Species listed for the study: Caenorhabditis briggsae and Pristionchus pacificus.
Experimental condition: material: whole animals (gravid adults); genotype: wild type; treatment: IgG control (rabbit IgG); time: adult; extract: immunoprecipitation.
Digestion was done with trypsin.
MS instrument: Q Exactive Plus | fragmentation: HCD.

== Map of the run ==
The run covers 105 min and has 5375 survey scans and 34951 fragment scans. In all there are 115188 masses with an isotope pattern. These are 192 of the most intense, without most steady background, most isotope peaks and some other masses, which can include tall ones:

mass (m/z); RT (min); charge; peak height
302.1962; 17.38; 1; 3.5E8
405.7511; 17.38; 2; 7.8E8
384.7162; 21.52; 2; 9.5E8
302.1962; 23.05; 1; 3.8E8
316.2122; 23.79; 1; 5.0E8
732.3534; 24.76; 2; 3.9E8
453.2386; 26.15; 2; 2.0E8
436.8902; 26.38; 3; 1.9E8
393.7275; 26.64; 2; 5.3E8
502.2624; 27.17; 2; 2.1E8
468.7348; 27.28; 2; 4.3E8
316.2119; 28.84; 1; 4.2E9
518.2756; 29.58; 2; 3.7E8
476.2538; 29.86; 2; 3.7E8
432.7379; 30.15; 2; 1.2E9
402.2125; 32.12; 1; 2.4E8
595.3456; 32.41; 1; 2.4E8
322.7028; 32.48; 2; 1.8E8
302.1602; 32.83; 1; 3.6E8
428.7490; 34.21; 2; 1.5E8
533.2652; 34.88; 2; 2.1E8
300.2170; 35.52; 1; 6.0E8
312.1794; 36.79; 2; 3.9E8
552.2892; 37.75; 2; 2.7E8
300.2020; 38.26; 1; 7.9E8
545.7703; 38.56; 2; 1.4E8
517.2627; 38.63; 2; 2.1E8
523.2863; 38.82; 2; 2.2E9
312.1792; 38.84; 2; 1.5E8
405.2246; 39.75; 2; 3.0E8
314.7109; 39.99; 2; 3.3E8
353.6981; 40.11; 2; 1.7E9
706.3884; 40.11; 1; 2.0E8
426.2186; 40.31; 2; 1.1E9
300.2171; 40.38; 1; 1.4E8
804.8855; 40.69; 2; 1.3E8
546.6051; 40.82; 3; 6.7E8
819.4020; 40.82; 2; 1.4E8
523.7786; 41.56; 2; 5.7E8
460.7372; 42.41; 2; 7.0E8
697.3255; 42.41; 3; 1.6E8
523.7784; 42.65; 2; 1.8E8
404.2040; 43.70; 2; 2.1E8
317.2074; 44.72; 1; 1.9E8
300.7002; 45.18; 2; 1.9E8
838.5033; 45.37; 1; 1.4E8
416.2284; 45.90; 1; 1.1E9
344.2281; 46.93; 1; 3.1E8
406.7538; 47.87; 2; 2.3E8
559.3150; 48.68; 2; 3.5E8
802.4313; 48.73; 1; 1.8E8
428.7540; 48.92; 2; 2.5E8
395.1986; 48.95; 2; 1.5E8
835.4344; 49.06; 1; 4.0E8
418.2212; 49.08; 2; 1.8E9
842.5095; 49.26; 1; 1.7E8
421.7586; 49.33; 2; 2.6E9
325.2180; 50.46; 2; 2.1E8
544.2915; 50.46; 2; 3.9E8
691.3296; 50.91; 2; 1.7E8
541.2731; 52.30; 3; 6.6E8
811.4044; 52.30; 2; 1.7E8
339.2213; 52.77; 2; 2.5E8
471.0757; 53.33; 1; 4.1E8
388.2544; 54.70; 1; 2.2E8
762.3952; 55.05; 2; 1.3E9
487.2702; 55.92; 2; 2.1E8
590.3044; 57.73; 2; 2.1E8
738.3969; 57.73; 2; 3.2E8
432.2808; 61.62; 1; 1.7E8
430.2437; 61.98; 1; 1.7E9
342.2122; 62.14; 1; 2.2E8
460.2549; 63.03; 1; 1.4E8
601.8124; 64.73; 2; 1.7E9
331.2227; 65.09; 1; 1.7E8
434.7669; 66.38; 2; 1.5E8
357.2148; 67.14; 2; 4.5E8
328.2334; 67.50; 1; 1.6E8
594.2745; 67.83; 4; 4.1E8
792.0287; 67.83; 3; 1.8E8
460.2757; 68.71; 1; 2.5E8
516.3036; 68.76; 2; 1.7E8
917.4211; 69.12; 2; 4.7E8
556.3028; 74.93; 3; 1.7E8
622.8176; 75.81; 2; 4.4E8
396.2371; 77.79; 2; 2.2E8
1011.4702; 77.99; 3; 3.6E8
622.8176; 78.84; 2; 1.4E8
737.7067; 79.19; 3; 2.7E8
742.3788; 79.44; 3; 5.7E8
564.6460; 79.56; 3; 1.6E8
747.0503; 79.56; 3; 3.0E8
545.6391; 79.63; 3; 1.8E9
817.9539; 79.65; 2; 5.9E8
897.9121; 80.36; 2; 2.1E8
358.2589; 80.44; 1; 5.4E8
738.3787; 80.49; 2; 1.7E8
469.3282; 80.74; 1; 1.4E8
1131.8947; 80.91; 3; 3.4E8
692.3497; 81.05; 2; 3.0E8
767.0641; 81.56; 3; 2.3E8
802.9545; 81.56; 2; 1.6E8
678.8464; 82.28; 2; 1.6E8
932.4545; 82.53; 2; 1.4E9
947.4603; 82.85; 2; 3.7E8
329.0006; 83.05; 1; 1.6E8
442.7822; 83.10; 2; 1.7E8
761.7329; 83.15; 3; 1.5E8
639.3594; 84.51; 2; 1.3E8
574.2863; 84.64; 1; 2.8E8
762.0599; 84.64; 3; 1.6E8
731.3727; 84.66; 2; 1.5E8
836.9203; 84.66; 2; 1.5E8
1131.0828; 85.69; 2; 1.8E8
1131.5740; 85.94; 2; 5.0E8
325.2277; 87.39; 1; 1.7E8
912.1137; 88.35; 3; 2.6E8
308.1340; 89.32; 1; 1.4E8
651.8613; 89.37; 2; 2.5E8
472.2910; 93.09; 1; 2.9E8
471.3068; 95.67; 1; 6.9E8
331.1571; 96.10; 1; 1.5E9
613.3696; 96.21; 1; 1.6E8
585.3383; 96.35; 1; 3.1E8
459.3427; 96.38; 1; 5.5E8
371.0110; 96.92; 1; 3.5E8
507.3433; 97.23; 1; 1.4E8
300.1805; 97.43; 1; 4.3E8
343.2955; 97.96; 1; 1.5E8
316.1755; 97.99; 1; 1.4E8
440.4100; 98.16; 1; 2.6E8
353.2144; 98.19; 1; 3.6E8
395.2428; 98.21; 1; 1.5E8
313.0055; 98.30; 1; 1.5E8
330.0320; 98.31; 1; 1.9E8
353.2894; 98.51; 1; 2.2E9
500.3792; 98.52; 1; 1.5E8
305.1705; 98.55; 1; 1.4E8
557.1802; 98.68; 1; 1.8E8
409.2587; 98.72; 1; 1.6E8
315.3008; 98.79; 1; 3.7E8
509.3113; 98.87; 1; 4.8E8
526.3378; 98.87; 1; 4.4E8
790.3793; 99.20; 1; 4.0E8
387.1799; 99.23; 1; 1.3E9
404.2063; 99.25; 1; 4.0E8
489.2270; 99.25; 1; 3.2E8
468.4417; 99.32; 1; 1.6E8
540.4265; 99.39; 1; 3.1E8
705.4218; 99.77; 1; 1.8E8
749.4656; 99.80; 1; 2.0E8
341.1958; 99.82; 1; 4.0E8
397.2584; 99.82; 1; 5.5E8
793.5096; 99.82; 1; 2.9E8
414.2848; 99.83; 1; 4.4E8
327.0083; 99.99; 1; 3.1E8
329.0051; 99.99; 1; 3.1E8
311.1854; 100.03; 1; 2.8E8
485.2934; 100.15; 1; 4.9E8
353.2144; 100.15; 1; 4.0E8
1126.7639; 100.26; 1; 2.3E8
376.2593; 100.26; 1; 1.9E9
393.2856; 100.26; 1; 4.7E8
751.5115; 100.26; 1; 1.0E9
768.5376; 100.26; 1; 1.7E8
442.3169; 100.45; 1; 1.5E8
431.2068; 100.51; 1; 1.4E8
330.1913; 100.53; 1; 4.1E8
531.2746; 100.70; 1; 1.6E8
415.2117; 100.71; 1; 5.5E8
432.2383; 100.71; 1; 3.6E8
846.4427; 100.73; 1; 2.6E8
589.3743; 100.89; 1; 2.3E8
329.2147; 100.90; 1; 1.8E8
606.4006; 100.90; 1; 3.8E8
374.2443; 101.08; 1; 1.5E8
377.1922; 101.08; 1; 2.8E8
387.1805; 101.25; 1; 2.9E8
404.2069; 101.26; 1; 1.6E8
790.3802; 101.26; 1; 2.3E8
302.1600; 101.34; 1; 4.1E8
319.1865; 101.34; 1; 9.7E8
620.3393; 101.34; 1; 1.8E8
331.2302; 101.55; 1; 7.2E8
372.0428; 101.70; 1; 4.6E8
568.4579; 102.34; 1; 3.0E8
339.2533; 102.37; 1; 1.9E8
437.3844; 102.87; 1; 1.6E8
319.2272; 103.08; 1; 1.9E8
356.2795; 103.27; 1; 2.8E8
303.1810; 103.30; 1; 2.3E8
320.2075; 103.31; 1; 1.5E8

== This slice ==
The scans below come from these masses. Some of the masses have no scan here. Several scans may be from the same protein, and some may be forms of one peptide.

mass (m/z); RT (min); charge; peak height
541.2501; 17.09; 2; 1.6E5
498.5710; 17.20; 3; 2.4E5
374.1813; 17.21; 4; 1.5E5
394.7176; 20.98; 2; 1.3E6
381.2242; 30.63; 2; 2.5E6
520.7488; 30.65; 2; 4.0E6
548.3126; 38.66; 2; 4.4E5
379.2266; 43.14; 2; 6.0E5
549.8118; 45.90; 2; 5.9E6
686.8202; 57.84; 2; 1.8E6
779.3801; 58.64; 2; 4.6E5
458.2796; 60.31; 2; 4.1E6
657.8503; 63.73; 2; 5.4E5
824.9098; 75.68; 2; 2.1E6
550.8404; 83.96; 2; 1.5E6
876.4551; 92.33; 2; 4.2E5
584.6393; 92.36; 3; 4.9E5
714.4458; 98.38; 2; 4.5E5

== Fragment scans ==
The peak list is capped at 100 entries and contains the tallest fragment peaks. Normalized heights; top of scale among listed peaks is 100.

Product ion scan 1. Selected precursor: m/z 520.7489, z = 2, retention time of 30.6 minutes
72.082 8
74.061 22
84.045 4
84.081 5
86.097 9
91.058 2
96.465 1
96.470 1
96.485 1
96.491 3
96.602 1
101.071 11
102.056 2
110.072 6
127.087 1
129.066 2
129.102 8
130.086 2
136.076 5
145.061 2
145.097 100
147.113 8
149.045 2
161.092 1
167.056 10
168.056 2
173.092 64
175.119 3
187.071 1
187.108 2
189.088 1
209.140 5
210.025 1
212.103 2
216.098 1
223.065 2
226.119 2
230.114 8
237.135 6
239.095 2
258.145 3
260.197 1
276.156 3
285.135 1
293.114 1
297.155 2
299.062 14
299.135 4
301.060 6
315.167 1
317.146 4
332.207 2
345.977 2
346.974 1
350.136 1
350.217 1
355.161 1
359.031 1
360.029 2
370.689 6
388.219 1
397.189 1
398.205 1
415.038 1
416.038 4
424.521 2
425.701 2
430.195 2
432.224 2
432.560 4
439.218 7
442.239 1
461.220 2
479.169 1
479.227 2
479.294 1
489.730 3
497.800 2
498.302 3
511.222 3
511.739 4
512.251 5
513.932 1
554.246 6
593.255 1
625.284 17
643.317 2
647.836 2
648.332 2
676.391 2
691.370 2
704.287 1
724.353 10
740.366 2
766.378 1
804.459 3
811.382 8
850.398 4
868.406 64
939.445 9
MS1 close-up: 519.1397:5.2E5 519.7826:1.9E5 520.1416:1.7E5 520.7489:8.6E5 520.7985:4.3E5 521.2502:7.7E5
ID: TAGSVADYEK
Certainty: 99%
Fragment assignments: 72.082 V immonium, 74.061 a1, 84.045 E-H2O immonium, 84.081 K-NH3 immonium, 101.071 int. AG-CO, 102.056 E immonium, 129.066 int. AG, 129.102 y1-H2O, 130.086 y1-NH3, 136.076 Y immonium, 145.061 int. GS, 145.097 a2, 147.113 y1, 173.092 b2, 187.071 int. AD, 187.108 int. SV, 212.103 b3-H2O, 216.098 int. AGS, 230.114 b3, 258.145 y2-H2O, 276.156 y2, 293.114 int. YE, 299.135 b4-H2O, 315.167 int. AGSV, 317.146 b4, 350.136 int. ADY, 397.189 y7-H2O 2+, 398.205 b5-H2O, 425.701 y8-H2O 2+, 439.218 y3, 461.220 y9-H2O 2+, 511.739 parent-H2O 2+, 554.246 y4, 625.284 y5, 724.353 y6, 811.382 y7, 850.398 y8-H2O, 868.406 y8, 939.445 y9

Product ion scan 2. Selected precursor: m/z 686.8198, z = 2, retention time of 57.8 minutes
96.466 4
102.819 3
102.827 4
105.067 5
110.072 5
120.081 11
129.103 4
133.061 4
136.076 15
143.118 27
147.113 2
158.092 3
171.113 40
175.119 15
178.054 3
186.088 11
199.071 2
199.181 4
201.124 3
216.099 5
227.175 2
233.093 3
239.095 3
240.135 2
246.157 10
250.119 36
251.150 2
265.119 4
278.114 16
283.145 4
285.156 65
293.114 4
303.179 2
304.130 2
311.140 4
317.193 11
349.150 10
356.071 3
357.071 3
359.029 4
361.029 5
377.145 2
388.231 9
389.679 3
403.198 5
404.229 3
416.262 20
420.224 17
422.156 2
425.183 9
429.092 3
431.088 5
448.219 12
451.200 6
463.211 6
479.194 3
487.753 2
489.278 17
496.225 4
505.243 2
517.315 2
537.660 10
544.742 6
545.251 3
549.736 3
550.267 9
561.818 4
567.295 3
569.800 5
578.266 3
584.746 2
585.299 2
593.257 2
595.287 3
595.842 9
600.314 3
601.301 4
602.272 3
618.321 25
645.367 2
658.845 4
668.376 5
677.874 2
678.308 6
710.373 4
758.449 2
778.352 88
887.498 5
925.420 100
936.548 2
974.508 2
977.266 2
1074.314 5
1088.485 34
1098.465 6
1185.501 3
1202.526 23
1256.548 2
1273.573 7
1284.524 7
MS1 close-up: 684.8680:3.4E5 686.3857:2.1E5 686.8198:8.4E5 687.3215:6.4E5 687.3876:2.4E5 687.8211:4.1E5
ID: VANYFC[Carbamidomethyl]ETAAAR
Certainty: 99%
Fragment assignments: 120.081 F immonium, 136.076 Y immonium, 143.118 a2, 158.092 y1-NH3, 171.113 b2, 175.119 y1, 186.088 int. AN, 246.157 y2, 250.119 int. NY-CO, 278.114 int. NY, 283.145 int. YF-CO, 285.156 b3, 311.140 int. YF, 317.193 y3, 349.150 int. ANY, 388.231 y4, 389.679 y7 2+, 420.224 a4, 425.183 int. NYF, 448.219 b4, 463.211 y8 2+, 489.278 y5, 544.742 y9 2+, 567.295 a5, 578.266 b5-NH3, 593.257 y10-NH3 2+, 595.287 b5, 600.314 y6-H2O, 618.321 y6, 678.308 parent-NH3 2+, 778.352 y7, 925.420 y8, 1088.485 y9, 1185.501 y10-NH3, 1202.526 y10, 1256.548 y11-NH3, 1273.573 y11

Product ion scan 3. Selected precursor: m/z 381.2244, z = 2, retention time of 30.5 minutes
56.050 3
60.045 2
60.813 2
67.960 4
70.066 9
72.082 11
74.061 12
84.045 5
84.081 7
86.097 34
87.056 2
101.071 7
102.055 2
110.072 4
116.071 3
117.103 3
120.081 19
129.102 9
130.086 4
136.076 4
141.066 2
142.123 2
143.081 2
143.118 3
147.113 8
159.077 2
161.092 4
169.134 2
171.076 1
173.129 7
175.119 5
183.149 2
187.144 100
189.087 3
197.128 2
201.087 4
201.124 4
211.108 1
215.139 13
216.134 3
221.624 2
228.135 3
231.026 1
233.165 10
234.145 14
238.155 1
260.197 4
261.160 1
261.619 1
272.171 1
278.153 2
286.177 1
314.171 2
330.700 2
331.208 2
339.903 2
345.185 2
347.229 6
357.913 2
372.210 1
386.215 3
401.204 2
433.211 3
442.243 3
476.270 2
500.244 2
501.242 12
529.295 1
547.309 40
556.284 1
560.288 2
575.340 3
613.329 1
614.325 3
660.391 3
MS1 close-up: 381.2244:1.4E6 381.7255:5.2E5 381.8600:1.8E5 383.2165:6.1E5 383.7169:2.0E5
ID: TIAEISK
Certainty: 99%
Fragment assignments: 60.045 S immonium, 74.061 a1, 84.045 E-H2O immonium, 84.081 K-NH3 immonium, 86.097 L/I immonium, 102.055 E immonium, 129.102 y1-H2O, 130.086 y1-NH3, 147.113 y1, 173.129 int. IS-CO, 187.144 a2, 197.128 b2-H2O, 201.087 int. AE, 201.124 int. IS, 215.139 b2, 216.134 y2-H2O, 234.145 y2, 286.177 b3, 314.171 int. IAE, 330.700 y6 2+, 347.229 y3, 401.204 int. AEIS, 476.270 y4, 529.295 y5-H2O, 547.309 y5, 660.391 y6

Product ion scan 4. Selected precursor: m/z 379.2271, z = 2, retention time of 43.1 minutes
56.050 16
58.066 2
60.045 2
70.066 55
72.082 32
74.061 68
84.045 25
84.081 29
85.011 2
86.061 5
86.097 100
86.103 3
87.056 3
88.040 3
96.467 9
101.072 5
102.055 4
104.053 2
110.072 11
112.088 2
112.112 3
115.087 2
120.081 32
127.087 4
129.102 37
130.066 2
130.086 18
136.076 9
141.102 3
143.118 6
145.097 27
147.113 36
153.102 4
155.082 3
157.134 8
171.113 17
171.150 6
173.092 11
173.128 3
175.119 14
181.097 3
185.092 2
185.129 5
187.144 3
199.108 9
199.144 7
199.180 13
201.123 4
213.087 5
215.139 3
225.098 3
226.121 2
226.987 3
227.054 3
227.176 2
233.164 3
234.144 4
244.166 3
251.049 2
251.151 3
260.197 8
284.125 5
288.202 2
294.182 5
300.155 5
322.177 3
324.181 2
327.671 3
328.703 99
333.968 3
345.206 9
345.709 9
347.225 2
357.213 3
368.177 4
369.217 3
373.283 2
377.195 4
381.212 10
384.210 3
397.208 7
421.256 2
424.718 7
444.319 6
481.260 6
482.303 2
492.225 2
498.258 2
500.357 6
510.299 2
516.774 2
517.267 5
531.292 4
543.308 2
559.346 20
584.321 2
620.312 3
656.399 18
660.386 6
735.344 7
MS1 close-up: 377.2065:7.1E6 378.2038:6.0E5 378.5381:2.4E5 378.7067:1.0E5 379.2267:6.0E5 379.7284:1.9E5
ID: TPDALLK
Certainty: 90%
Fragment assignments: 70.066 P immonium, 74.061 a1, 84.081 K-NH3 immonium, 86.097 L/I immonium, 88.040 D immonium, 129.102 y1-H2O, 130.086 y1-NH3, 147.113 y1, 157.134 int. AL-CO, 171.113 a2, 181.097 b2-H2O, 185.092 int. PD-CO, 185.129 int. AL, 199.108 b2, 199.180 int. LL-CO, 213.087 int. PD, 227.176 int. LL, 260.197 y2, 284.125 int. PDA, 300.155 int. DAL, 328.703 y6 2+, 373.283 y3, 397.208 int. PDAL, 444.319 y4, 498.258 b5, 559.346 y5, 656.399 y6

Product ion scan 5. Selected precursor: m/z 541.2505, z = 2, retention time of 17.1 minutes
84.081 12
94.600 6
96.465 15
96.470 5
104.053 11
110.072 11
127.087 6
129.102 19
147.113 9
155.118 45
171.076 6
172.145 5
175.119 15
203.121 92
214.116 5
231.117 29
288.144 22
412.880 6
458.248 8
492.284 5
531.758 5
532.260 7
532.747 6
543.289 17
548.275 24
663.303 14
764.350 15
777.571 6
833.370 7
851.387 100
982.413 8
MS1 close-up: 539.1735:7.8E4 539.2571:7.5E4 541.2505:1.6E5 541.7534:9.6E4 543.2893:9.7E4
ID: VMSTDGQSTR
Certainty: 95%
Fragment assignments: 104.053 M immonium, 175.119 y1, 203.121 a2, 231.117 b2, 532.747 parent-NH3 2+, 548.275 y5, 663.303 y6, 764.350 y7, 833.370 y8-H2O, 851.387 y8, 982.413 y9

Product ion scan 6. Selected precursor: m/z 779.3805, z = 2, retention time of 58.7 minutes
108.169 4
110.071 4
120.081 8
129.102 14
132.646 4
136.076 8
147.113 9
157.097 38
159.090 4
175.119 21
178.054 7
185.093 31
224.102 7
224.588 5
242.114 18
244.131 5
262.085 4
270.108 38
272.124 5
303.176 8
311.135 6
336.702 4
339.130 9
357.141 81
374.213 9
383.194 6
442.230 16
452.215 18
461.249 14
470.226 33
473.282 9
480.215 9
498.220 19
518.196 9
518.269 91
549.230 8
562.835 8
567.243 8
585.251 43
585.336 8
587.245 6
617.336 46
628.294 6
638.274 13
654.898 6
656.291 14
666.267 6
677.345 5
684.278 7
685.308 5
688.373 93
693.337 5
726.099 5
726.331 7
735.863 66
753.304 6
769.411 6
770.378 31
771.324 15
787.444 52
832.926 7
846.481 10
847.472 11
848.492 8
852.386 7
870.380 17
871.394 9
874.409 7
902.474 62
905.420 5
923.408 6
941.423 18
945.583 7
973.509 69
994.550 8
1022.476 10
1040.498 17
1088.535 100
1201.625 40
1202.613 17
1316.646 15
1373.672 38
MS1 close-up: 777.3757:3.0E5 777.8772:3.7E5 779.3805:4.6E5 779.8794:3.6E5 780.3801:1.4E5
ID: SPGDLDADVAVGSAQR
Certainty: 99%
Fragment assignments: 157.097 a2, 175.119 y1, 185.093 b2, 224.102 b3-H2O, 242.114 b3, 244.131 int. VGS, 270.108 int. PGD, 303.176 y2, 339.130 b4-H2O, 357.141 b4, 374.213 y3, 383.194 int. PGDL, 442.230 a5, 452.215 b5-H2O, 461.249 y4, 470.226 b5, 498.220 int. PGDLD, 518.269 y5, 567.243 b6-H2O, 585.251 b6, 617.336 y6, 628.294 a7, 638.274 b7-H2O, 656.291 b7, 688.373 y7, 735.863 y15 2+, 753.304 b8-H2O, 770.378 parent-H2O 2+, 771.324 b8, 787.444 y8, 852.386 b9-H2O, 870.380 b9, 902.474 y9, 923.408 b10-H2O, 941.423 b10, 973.509 y10, 1022.476 b11-H2O, 1040.498 b11, 1088.535 y11, 1201.625 y12, 1316.646 y13, 1373.672 y14

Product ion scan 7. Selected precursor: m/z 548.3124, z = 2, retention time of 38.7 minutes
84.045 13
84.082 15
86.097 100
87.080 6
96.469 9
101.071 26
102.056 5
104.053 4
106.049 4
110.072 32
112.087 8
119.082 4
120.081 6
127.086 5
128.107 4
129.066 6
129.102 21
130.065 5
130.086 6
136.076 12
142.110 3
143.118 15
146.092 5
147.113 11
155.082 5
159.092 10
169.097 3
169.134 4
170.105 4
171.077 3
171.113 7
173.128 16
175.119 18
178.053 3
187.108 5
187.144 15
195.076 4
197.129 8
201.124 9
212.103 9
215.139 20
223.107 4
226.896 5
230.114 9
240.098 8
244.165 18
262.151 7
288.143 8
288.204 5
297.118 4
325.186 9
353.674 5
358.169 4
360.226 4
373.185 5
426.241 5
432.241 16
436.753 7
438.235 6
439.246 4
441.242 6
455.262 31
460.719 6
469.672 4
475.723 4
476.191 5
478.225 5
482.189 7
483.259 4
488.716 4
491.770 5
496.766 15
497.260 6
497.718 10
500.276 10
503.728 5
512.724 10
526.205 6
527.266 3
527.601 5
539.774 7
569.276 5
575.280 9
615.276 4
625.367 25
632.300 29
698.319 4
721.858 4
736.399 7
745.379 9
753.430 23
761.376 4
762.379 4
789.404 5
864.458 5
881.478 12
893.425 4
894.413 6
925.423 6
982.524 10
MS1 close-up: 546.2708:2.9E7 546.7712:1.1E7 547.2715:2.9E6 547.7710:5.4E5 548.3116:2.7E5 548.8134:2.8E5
ID: ITQQGLPNPK
Certainty: 99%
Fragment assignments: 84.045 Q-NH3 immonium, 84.082 K-NH3 immonium, 86.097 L/I immonium, 101.071 Q immonium, 129.102 y1-H2O, 130.086 y1-NH3, 147.113 y1, 187.144 a2, 197.129 b2-H2O, 215.139 b2, 244.165 y2, 325.186 b3-H2O, 438.235 y4-NH3, 441.242 y8 2+, 455.262 y4, 483.259 y9-NH3 2+, 491.770 y9 2+, 625.367 y6, 736.399 y7-NH3, 753.430 y7, 864.458 y8-NH3, 881.478 y8, 982.524 y9

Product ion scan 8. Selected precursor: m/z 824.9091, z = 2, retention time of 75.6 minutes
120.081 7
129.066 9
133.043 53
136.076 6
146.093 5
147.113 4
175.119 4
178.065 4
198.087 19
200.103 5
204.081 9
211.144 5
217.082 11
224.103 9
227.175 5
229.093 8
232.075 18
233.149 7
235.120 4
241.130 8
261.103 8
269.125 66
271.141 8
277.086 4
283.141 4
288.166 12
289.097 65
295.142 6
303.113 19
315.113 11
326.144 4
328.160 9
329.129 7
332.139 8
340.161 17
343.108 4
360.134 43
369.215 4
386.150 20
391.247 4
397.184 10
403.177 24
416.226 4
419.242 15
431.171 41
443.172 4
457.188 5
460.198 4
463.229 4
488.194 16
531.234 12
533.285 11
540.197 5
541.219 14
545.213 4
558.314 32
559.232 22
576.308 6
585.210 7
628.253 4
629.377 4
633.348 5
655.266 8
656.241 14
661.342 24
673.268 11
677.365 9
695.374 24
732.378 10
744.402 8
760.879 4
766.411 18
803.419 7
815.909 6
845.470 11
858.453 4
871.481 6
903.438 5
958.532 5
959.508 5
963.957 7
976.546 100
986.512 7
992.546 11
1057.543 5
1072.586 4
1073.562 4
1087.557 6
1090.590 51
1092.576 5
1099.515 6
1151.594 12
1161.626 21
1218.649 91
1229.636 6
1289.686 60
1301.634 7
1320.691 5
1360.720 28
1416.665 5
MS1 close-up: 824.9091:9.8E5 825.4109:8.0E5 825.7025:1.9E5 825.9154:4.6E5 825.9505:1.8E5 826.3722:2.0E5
ID: GAC[Carbamidomethyl]AAGANPIAHPIDTL
Certainty: 99%
Fragment assignments: 129.066 b2, 133.043 C(cam) immonium, 200.103 int. AAG, 204.081 int. AC[Carbamidomethyl]-CO, 211.144 int. PI, 217.082 int. DT, 232.075 int. AC[Carbamidomethyl], 233.149 y2, 235.120 int. HP, 261.103 a3, 271.141 int. AAGA, 283.141 int. ANP, 289.097 b3, 303.113 int. AC[Carbamidomethyl]A, 332.139 a4, 340.161 int. GANP, 360.134 b4, 403.177 a5, 419.242 int. PIAH, 431.171 b5, 460.198 a6, 463.229 int. HPID, 488.194 b6, 531.234 a7, 541.219 b7-H2O, 558.314 y5, 559.232 b7, 629.377 int. PIAHPI, 655.266 b8-H2O, 656.241 b8-NH3, 673.268 b8, 677.365 y6-H2O, 695.374 y6, 760.879 y15 2+, 766.411 y7, 815.909 parent-H2O 2+, 958.532 y9-H2O, 976.546 y9, 1072.586 y10-H2O, 1073.562 y10-NH3, 1090.590 y10, 1161.626 y11, 1218.649 y12, 1289.686 y13, 1301.634 b14, 1360.720 y14, 1416.665 b15

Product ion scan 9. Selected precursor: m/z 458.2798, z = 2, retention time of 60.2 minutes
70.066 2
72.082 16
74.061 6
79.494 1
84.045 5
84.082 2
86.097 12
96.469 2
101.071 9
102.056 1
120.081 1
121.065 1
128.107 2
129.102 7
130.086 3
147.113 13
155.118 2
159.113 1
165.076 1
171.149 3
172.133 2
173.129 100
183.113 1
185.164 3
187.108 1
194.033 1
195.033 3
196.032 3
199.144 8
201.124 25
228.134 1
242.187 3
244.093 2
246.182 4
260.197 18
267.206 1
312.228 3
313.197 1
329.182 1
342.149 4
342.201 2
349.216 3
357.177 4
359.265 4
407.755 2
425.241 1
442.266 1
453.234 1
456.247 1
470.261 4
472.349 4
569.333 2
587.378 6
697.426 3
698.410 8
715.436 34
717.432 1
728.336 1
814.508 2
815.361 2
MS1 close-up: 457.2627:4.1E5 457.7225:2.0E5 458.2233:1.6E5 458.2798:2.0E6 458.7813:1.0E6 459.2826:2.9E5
ID: TVQDLLVK
Certainty: 99%
Fragment assignments: 72.082 V immonium, 74.061 a1, 84.045 Q-NH3 immonium, 84.082 K-NH3 immonium, 86.097 L/I immonium, 101.071 Q immonium, 129.102 y1-H2O, 130.086 y1-NH3, 147.113 y1, 173.129 a2, 183.113 b2-H2O, 201.124 b2, 228.134 int. VQ, 244.093 int. QD, 246.182 y2, 329.182 b3, 342.201 int. DLL, 349.216 y6-H2O 2+, 357.177 int. QDL, 359.265 y3, 407.755 y7 2+, 456.247 int. VQDL, 470.261 int. QDLL, 472.349 y4, 587.378 y5, 697.426 y6-H2O, 698.410 y6-NH3, 715.436 y6, 814.508 y7

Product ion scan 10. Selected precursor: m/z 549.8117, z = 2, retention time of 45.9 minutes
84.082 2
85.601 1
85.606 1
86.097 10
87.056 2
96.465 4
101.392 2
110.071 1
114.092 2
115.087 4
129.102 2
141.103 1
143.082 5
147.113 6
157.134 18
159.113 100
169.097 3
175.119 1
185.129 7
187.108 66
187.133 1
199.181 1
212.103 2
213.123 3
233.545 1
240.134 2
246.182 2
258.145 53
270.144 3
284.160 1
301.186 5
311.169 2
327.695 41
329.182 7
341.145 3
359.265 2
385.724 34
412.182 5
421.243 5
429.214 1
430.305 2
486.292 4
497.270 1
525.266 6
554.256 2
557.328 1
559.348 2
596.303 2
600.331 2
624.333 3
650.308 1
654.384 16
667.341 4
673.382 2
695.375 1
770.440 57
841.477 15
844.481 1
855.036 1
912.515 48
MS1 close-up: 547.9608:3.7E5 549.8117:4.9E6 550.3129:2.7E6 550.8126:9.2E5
ID: SVAAPNEAIVK
Certainty: 99%
Fragment assignments: 84.082 K-NH3 immonium, 86.097 L/I immonium, 87.056 N immonium, 115.087 int. AA-CO, 129.102 y1-H2O, 143.082 int. AA, 147.113 y1, 157.134 int. AI-CO, 159.113 a2, 169.097 b2-H2O, 185.129 int. AI, 187.108 b2, 212.103 int. PN, 240.134 b3-H2O, 246.182 y2, 258.145 b3, 301.186 a4, 311.169 b4-H2O, 329.182 b4, 341.145 int. PNE, 359.265 y3, 385.724 y7 2+, 412.182 int. APNE, 421.243 y8 2+, 430.305 y4, 525.266 int. PNEAI, 559.348 y5, 624.333 int. PNEAIV, 673.382 y6, 770.440 y7, 841.477 y8, 912.515 y9

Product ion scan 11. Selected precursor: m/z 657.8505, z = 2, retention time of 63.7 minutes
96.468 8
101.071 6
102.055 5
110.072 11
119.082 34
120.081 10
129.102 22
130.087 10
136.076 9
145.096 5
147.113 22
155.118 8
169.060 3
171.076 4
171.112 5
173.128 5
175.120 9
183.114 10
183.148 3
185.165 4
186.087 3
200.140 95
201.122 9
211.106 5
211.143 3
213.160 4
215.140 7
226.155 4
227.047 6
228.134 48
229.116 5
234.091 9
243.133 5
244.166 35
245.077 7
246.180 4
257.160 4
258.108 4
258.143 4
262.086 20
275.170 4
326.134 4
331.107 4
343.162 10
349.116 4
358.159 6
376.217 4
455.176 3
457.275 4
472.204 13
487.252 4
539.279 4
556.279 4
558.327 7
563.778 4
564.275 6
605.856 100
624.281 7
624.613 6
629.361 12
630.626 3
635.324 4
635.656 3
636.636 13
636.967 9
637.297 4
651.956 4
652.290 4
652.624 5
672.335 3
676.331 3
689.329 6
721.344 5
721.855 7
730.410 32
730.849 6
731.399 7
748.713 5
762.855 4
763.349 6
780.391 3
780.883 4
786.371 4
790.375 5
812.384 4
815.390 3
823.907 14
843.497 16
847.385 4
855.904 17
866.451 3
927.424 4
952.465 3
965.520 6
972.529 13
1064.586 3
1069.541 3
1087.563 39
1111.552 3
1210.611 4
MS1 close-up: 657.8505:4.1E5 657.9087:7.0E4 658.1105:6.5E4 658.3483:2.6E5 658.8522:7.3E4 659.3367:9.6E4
ID: NLDELTATNVPK
Certainty: 99%
Fragment assignments: 102.055 E immonium, 129.102 y1-H2O, 130.087 y1-NH3, 147.113 y1, 200.140 a2, 211.106 b2-NH3, 226.155 y2-H2O, 228.134 b2, 244.166 y2, 326.134 b3-NH3, 343.162 b3, 358.159 int. LDE, 455.176 b4-NH3, 457.275 y4, 472.204 b4, 558.327 y5, 629.361 y6, 730.410 y7, 843.497 y8, 972.529 y9, 1087.563 y10

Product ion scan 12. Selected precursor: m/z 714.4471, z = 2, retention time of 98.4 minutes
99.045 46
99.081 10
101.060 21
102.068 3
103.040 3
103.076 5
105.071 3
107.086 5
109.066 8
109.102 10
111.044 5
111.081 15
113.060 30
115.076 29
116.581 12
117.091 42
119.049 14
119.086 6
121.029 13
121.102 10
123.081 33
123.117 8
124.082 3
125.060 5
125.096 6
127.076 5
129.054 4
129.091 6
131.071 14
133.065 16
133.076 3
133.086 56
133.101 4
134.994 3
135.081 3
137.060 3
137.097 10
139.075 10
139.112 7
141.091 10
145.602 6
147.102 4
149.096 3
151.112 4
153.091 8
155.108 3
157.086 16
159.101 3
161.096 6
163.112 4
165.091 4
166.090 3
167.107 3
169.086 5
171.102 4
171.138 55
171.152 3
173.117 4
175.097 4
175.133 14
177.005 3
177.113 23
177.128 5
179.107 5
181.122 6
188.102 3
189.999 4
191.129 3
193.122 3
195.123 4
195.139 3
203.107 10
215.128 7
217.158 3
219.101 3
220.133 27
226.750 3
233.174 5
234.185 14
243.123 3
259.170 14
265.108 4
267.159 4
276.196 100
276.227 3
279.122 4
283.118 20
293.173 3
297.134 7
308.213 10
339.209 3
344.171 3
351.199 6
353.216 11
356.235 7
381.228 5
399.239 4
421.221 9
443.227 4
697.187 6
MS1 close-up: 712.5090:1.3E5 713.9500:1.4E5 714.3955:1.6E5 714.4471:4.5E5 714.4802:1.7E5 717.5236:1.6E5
ID: no peptide assigned

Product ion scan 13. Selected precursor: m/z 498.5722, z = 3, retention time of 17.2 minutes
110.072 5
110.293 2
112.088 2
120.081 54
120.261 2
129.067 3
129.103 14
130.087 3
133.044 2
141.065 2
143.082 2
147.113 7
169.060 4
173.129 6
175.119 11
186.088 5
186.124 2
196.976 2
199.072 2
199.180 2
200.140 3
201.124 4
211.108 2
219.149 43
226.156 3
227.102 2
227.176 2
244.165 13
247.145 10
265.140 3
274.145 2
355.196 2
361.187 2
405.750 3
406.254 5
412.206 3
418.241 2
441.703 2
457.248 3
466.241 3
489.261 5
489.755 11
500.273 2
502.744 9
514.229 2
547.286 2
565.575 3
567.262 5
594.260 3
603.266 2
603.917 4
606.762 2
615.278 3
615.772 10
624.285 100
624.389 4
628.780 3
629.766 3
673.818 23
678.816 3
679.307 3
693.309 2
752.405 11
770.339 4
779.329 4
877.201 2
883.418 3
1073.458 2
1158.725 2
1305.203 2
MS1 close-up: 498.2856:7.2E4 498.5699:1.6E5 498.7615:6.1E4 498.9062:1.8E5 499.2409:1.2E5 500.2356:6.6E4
ID: FVNEGREDEKDR
Certainty: 95%
Fragment assignments: 112.088 R-NH3 immonium, 120.081 F immonium, 175.119 y1, 219.149 a2, 247.145 b2, 265.140 y4-H2O 2+, 274.145 y4 2+, 361.187 b3, 418.241 y3, 502.744 y8 2+, 547.286 y4, 567.262 y9 2+, 615.278 y10-H2O 2+, 615.772 y10-NH3 2+, 624.285 y10 2+, 673.818 y11 2+

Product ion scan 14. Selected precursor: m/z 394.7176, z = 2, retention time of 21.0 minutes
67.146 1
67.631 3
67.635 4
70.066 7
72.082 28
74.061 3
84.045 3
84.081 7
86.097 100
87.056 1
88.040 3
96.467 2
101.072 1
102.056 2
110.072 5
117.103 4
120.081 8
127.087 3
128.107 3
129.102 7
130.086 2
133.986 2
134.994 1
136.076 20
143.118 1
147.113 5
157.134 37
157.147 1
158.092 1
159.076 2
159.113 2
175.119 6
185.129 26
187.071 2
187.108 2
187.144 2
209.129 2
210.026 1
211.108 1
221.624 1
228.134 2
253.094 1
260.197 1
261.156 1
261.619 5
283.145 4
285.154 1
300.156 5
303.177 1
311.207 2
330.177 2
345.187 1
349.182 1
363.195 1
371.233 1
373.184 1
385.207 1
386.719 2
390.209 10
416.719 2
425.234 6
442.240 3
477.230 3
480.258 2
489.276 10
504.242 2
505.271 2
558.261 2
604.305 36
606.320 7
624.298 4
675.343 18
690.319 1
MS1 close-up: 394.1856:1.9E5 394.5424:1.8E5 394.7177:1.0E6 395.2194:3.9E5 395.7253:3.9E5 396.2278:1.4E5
ID: IADSVQR
Certainty: 80%
Close rivals: IADVSQR (15%)
Two adjacent residues could be the other way round.
Fragment assignments (best match): 72.082 V immonium, 84.045 Q-NH3 immonium, 86.097 L/I immonium, 88.040 D immonium, 101.072 Q immonium, 157.134 a2, 158.092 y1-NH3, 159.076 int. AD-CO, 159.113 int. SV-CO, 175.119 y1, 185.129 b2, 187.071 int. AD, 187.108 int. SV, 228.134 int. VQ, 300.156 b3, 303.177 y2, 489.276 y4, 604.305 y5, 675.343 y6

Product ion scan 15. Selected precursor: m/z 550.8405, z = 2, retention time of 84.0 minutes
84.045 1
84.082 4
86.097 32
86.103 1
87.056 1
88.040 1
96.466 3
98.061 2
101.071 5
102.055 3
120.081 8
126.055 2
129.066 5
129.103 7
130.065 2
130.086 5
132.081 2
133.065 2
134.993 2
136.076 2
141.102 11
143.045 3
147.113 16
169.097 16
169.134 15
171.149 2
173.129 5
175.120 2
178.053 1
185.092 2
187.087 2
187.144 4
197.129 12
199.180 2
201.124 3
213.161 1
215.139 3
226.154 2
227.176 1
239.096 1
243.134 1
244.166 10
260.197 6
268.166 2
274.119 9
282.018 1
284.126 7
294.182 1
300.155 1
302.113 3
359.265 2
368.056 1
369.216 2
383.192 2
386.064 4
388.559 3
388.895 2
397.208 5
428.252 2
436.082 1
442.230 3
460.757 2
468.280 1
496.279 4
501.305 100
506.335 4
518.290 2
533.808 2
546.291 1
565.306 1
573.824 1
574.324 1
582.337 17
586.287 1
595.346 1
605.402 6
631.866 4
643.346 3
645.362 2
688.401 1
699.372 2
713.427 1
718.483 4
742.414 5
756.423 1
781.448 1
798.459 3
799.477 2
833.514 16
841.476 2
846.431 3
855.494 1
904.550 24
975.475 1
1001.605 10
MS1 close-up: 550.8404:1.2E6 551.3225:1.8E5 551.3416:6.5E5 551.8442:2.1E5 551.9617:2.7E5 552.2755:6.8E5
ID: VPADIVFVIK
Certainty: 99%
Fragment assignments: 84.082 K-NH3 immonium, 86.097 L/I immonium, 88.040 D immonium, 120.081 F immonium, 129.103 y1-H2O, 130.086 y1-NH3, 141.102 int. PA-CO, 147.113 y1, 169.097 int. PA, 169.134 a2, 197.129 b2, 213.161 int. IV, 260.197 y2, 268.166 b3, 284.126 int. PAD, 300.155 int. ADI, 359.265 y3, 383.192 b4, 397.208 int. PADI, 468.280 a5, 496.279 b5, 501.305 y9 2+, 506.335 y4, 595.346 b6, 605.402 y5, 643.346 int. PADIVF, 718.483 y6, 742.414 b7, 833.514 y7, 841.476 b8, 904.550 y8, 1001.605 y9

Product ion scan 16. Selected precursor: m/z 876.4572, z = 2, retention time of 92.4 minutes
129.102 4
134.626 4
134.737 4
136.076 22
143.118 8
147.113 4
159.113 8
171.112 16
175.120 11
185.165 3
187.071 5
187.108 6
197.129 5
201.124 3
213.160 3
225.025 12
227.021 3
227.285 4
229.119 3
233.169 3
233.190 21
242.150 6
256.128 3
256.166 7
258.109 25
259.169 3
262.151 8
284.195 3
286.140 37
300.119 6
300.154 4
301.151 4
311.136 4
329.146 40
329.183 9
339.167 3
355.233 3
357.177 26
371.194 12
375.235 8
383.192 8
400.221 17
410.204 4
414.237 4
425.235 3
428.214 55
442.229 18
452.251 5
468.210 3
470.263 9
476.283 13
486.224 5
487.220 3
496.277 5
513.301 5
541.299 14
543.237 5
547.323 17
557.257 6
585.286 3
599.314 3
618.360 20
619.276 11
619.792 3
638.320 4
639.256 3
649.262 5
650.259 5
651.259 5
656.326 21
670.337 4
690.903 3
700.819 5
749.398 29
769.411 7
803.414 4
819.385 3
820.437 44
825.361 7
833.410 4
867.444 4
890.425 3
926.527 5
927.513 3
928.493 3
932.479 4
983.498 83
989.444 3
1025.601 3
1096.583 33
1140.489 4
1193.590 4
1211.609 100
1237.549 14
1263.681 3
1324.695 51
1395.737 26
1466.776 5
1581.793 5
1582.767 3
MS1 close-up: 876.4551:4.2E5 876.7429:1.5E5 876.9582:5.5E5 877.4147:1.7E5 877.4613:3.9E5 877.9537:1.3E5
ID: VADAAIDIYAMAATLSR
Certainty: 99%
Fragment assignments: 136.076 Y immonium, 143.118 a2, 171.112 b2, 175.120 y1, 187.071 int. AD, 201.124 int. LS, 229.119 int. ID, 256.166 int. AAI, 258.109 int. ADA, 262.151 y2, 286.140 b3, 300.154 int. AID, 329.146 int. ADAA, 329.183 a4, 339.167 b4-H2O, 357.177 b4, 371.194 int. DAAI, 375.235 y3, 400.221 a5, 410.204 b5-H2O, 428.214 b5, 476.283 y4, 513.301 a6, 541.299 b6, 547.323 y5, 618.360 y6, 638.320 b7-H2O, 656.326 b7, 749.398 y7, 769.411 b8, 803.414 y8-NH3, 820.437 y8, 867.444 parent-H2O 2+, 932.479 b9, 983.498 y9, 1096.583 y10, 1193.590 y11-H2O, 1211.609 y11, 1324.695 y12, 1395.737 y13, 1466.776 y14, 1581.793 y15

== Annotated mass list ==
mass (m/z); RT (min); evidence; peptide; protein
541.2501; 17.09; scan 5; VMSTDGQSTR; DnaJ homolog subfamily B member 13 (A0A2A6B720)
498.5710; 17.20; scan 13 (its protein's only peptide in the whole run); FVNEGREDEKDR; Dynactin subunit 1 (A0A2A6BYT7) (rests on one peptide)
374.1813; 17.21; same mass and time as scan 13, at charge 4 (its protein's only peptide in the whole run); FVNEGREDEKDR; Dynactin subunit 1 (A0A2A6BYT7) (rests on one peptide)
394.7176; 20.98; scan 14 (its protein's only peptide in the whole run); IADSVQR (uncertain); Uncharacterized protein (A0AAE9FE90), if the peptide is right (rests on one peptide)
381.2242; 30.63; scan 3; TIAEISK; Very long-chain specific acyl-CoA dehydrogenase, mitochondrial (A0A2A6CW73)
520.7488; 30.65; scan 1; TAGSVADYEK; Very long-chain specific acyl-CoA dehydrogenase, mitochondrial (A0A2A6CW73)
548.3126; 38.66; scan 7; ITQQGLPNPK; DnaJ homolog subfamily B member 13 (A0A2A6B720)
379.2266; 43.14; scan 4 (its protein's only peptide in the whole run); TPDALLK; Polypeptide N-acetylgalactosaminyltransferase (A0A2A6BJ53) (rests on one peptide)
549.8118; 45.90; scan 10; SVAAPNEAIVK; Very long-chain specific acyl-CoA dehydrogenase, mitochondrial (A0A2A6CW73)
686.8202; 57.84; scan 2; VANYFC[Carbamidomethyl]ETAAAR; Very long-chain specific acyl-CoA dehydrogenase, mitochondrial (A0A2A6CW73)
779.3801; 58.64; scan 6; SPGDLDADVAVGSAQR; DnaJ homolog subfamily B member 13 (A0A2A6B720)
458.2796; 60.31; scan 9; TVQDLLVK; Very long-chain specific acyl-CoA dehydrogenase, mitochondrial (A0A2A6CW73)
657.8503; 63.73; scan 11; NLDELTATNVPK; DnaJ homolog subfamily B member 13 (A0A2A6B720)
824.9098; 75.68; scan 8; GAC[Carbamidomethyl]AAGANPIAHPIDTL; Very long-chain specific acyl-CoA dehydrogenase, mitochondrial (A0A2A6CW73)
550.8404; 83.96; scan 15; VPADIVFVIK; DnaJ homolog subfamily B member 13 (A0A2A6B720)
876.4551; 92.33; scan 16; VADAAIDIYAMAATLSR; Very long-chain specific acyl-CoA dehydrogenase, mitochondrial (A0A2A6CW73)
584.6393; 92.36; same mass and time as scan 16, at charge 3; VADAAIDIYAMAATLSR; Very long-chain specific acyl-CoA dehydrogenase, mitochondrial (A0A2A6CW73)
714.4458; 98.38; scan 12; not assigned; -

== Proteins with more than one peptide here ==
- Scans 1, 2, 3, 8, 9, 10 and 16: 7 peptides of Very long-chain specific acyl-CoA dehydrogenase, mitochondrial (WBGene00097366, A0A2A6CW73, Pristionchus pacificus). These scans cover residues 492-499, 514-530, 537-546, 548-559 and 566-600 of its 600 residues.
- Scans 5, 6, 7, 11 and 15: 5 peptides of DnaJ homolog subfamily B member 13 (WBGene00092432, A0A2A6B720, Pristionchus pacificus). These scans cover residues 61-72, 244-259, 1123-1132, 1165-1174 and 1231-1240 of its 1278 residues.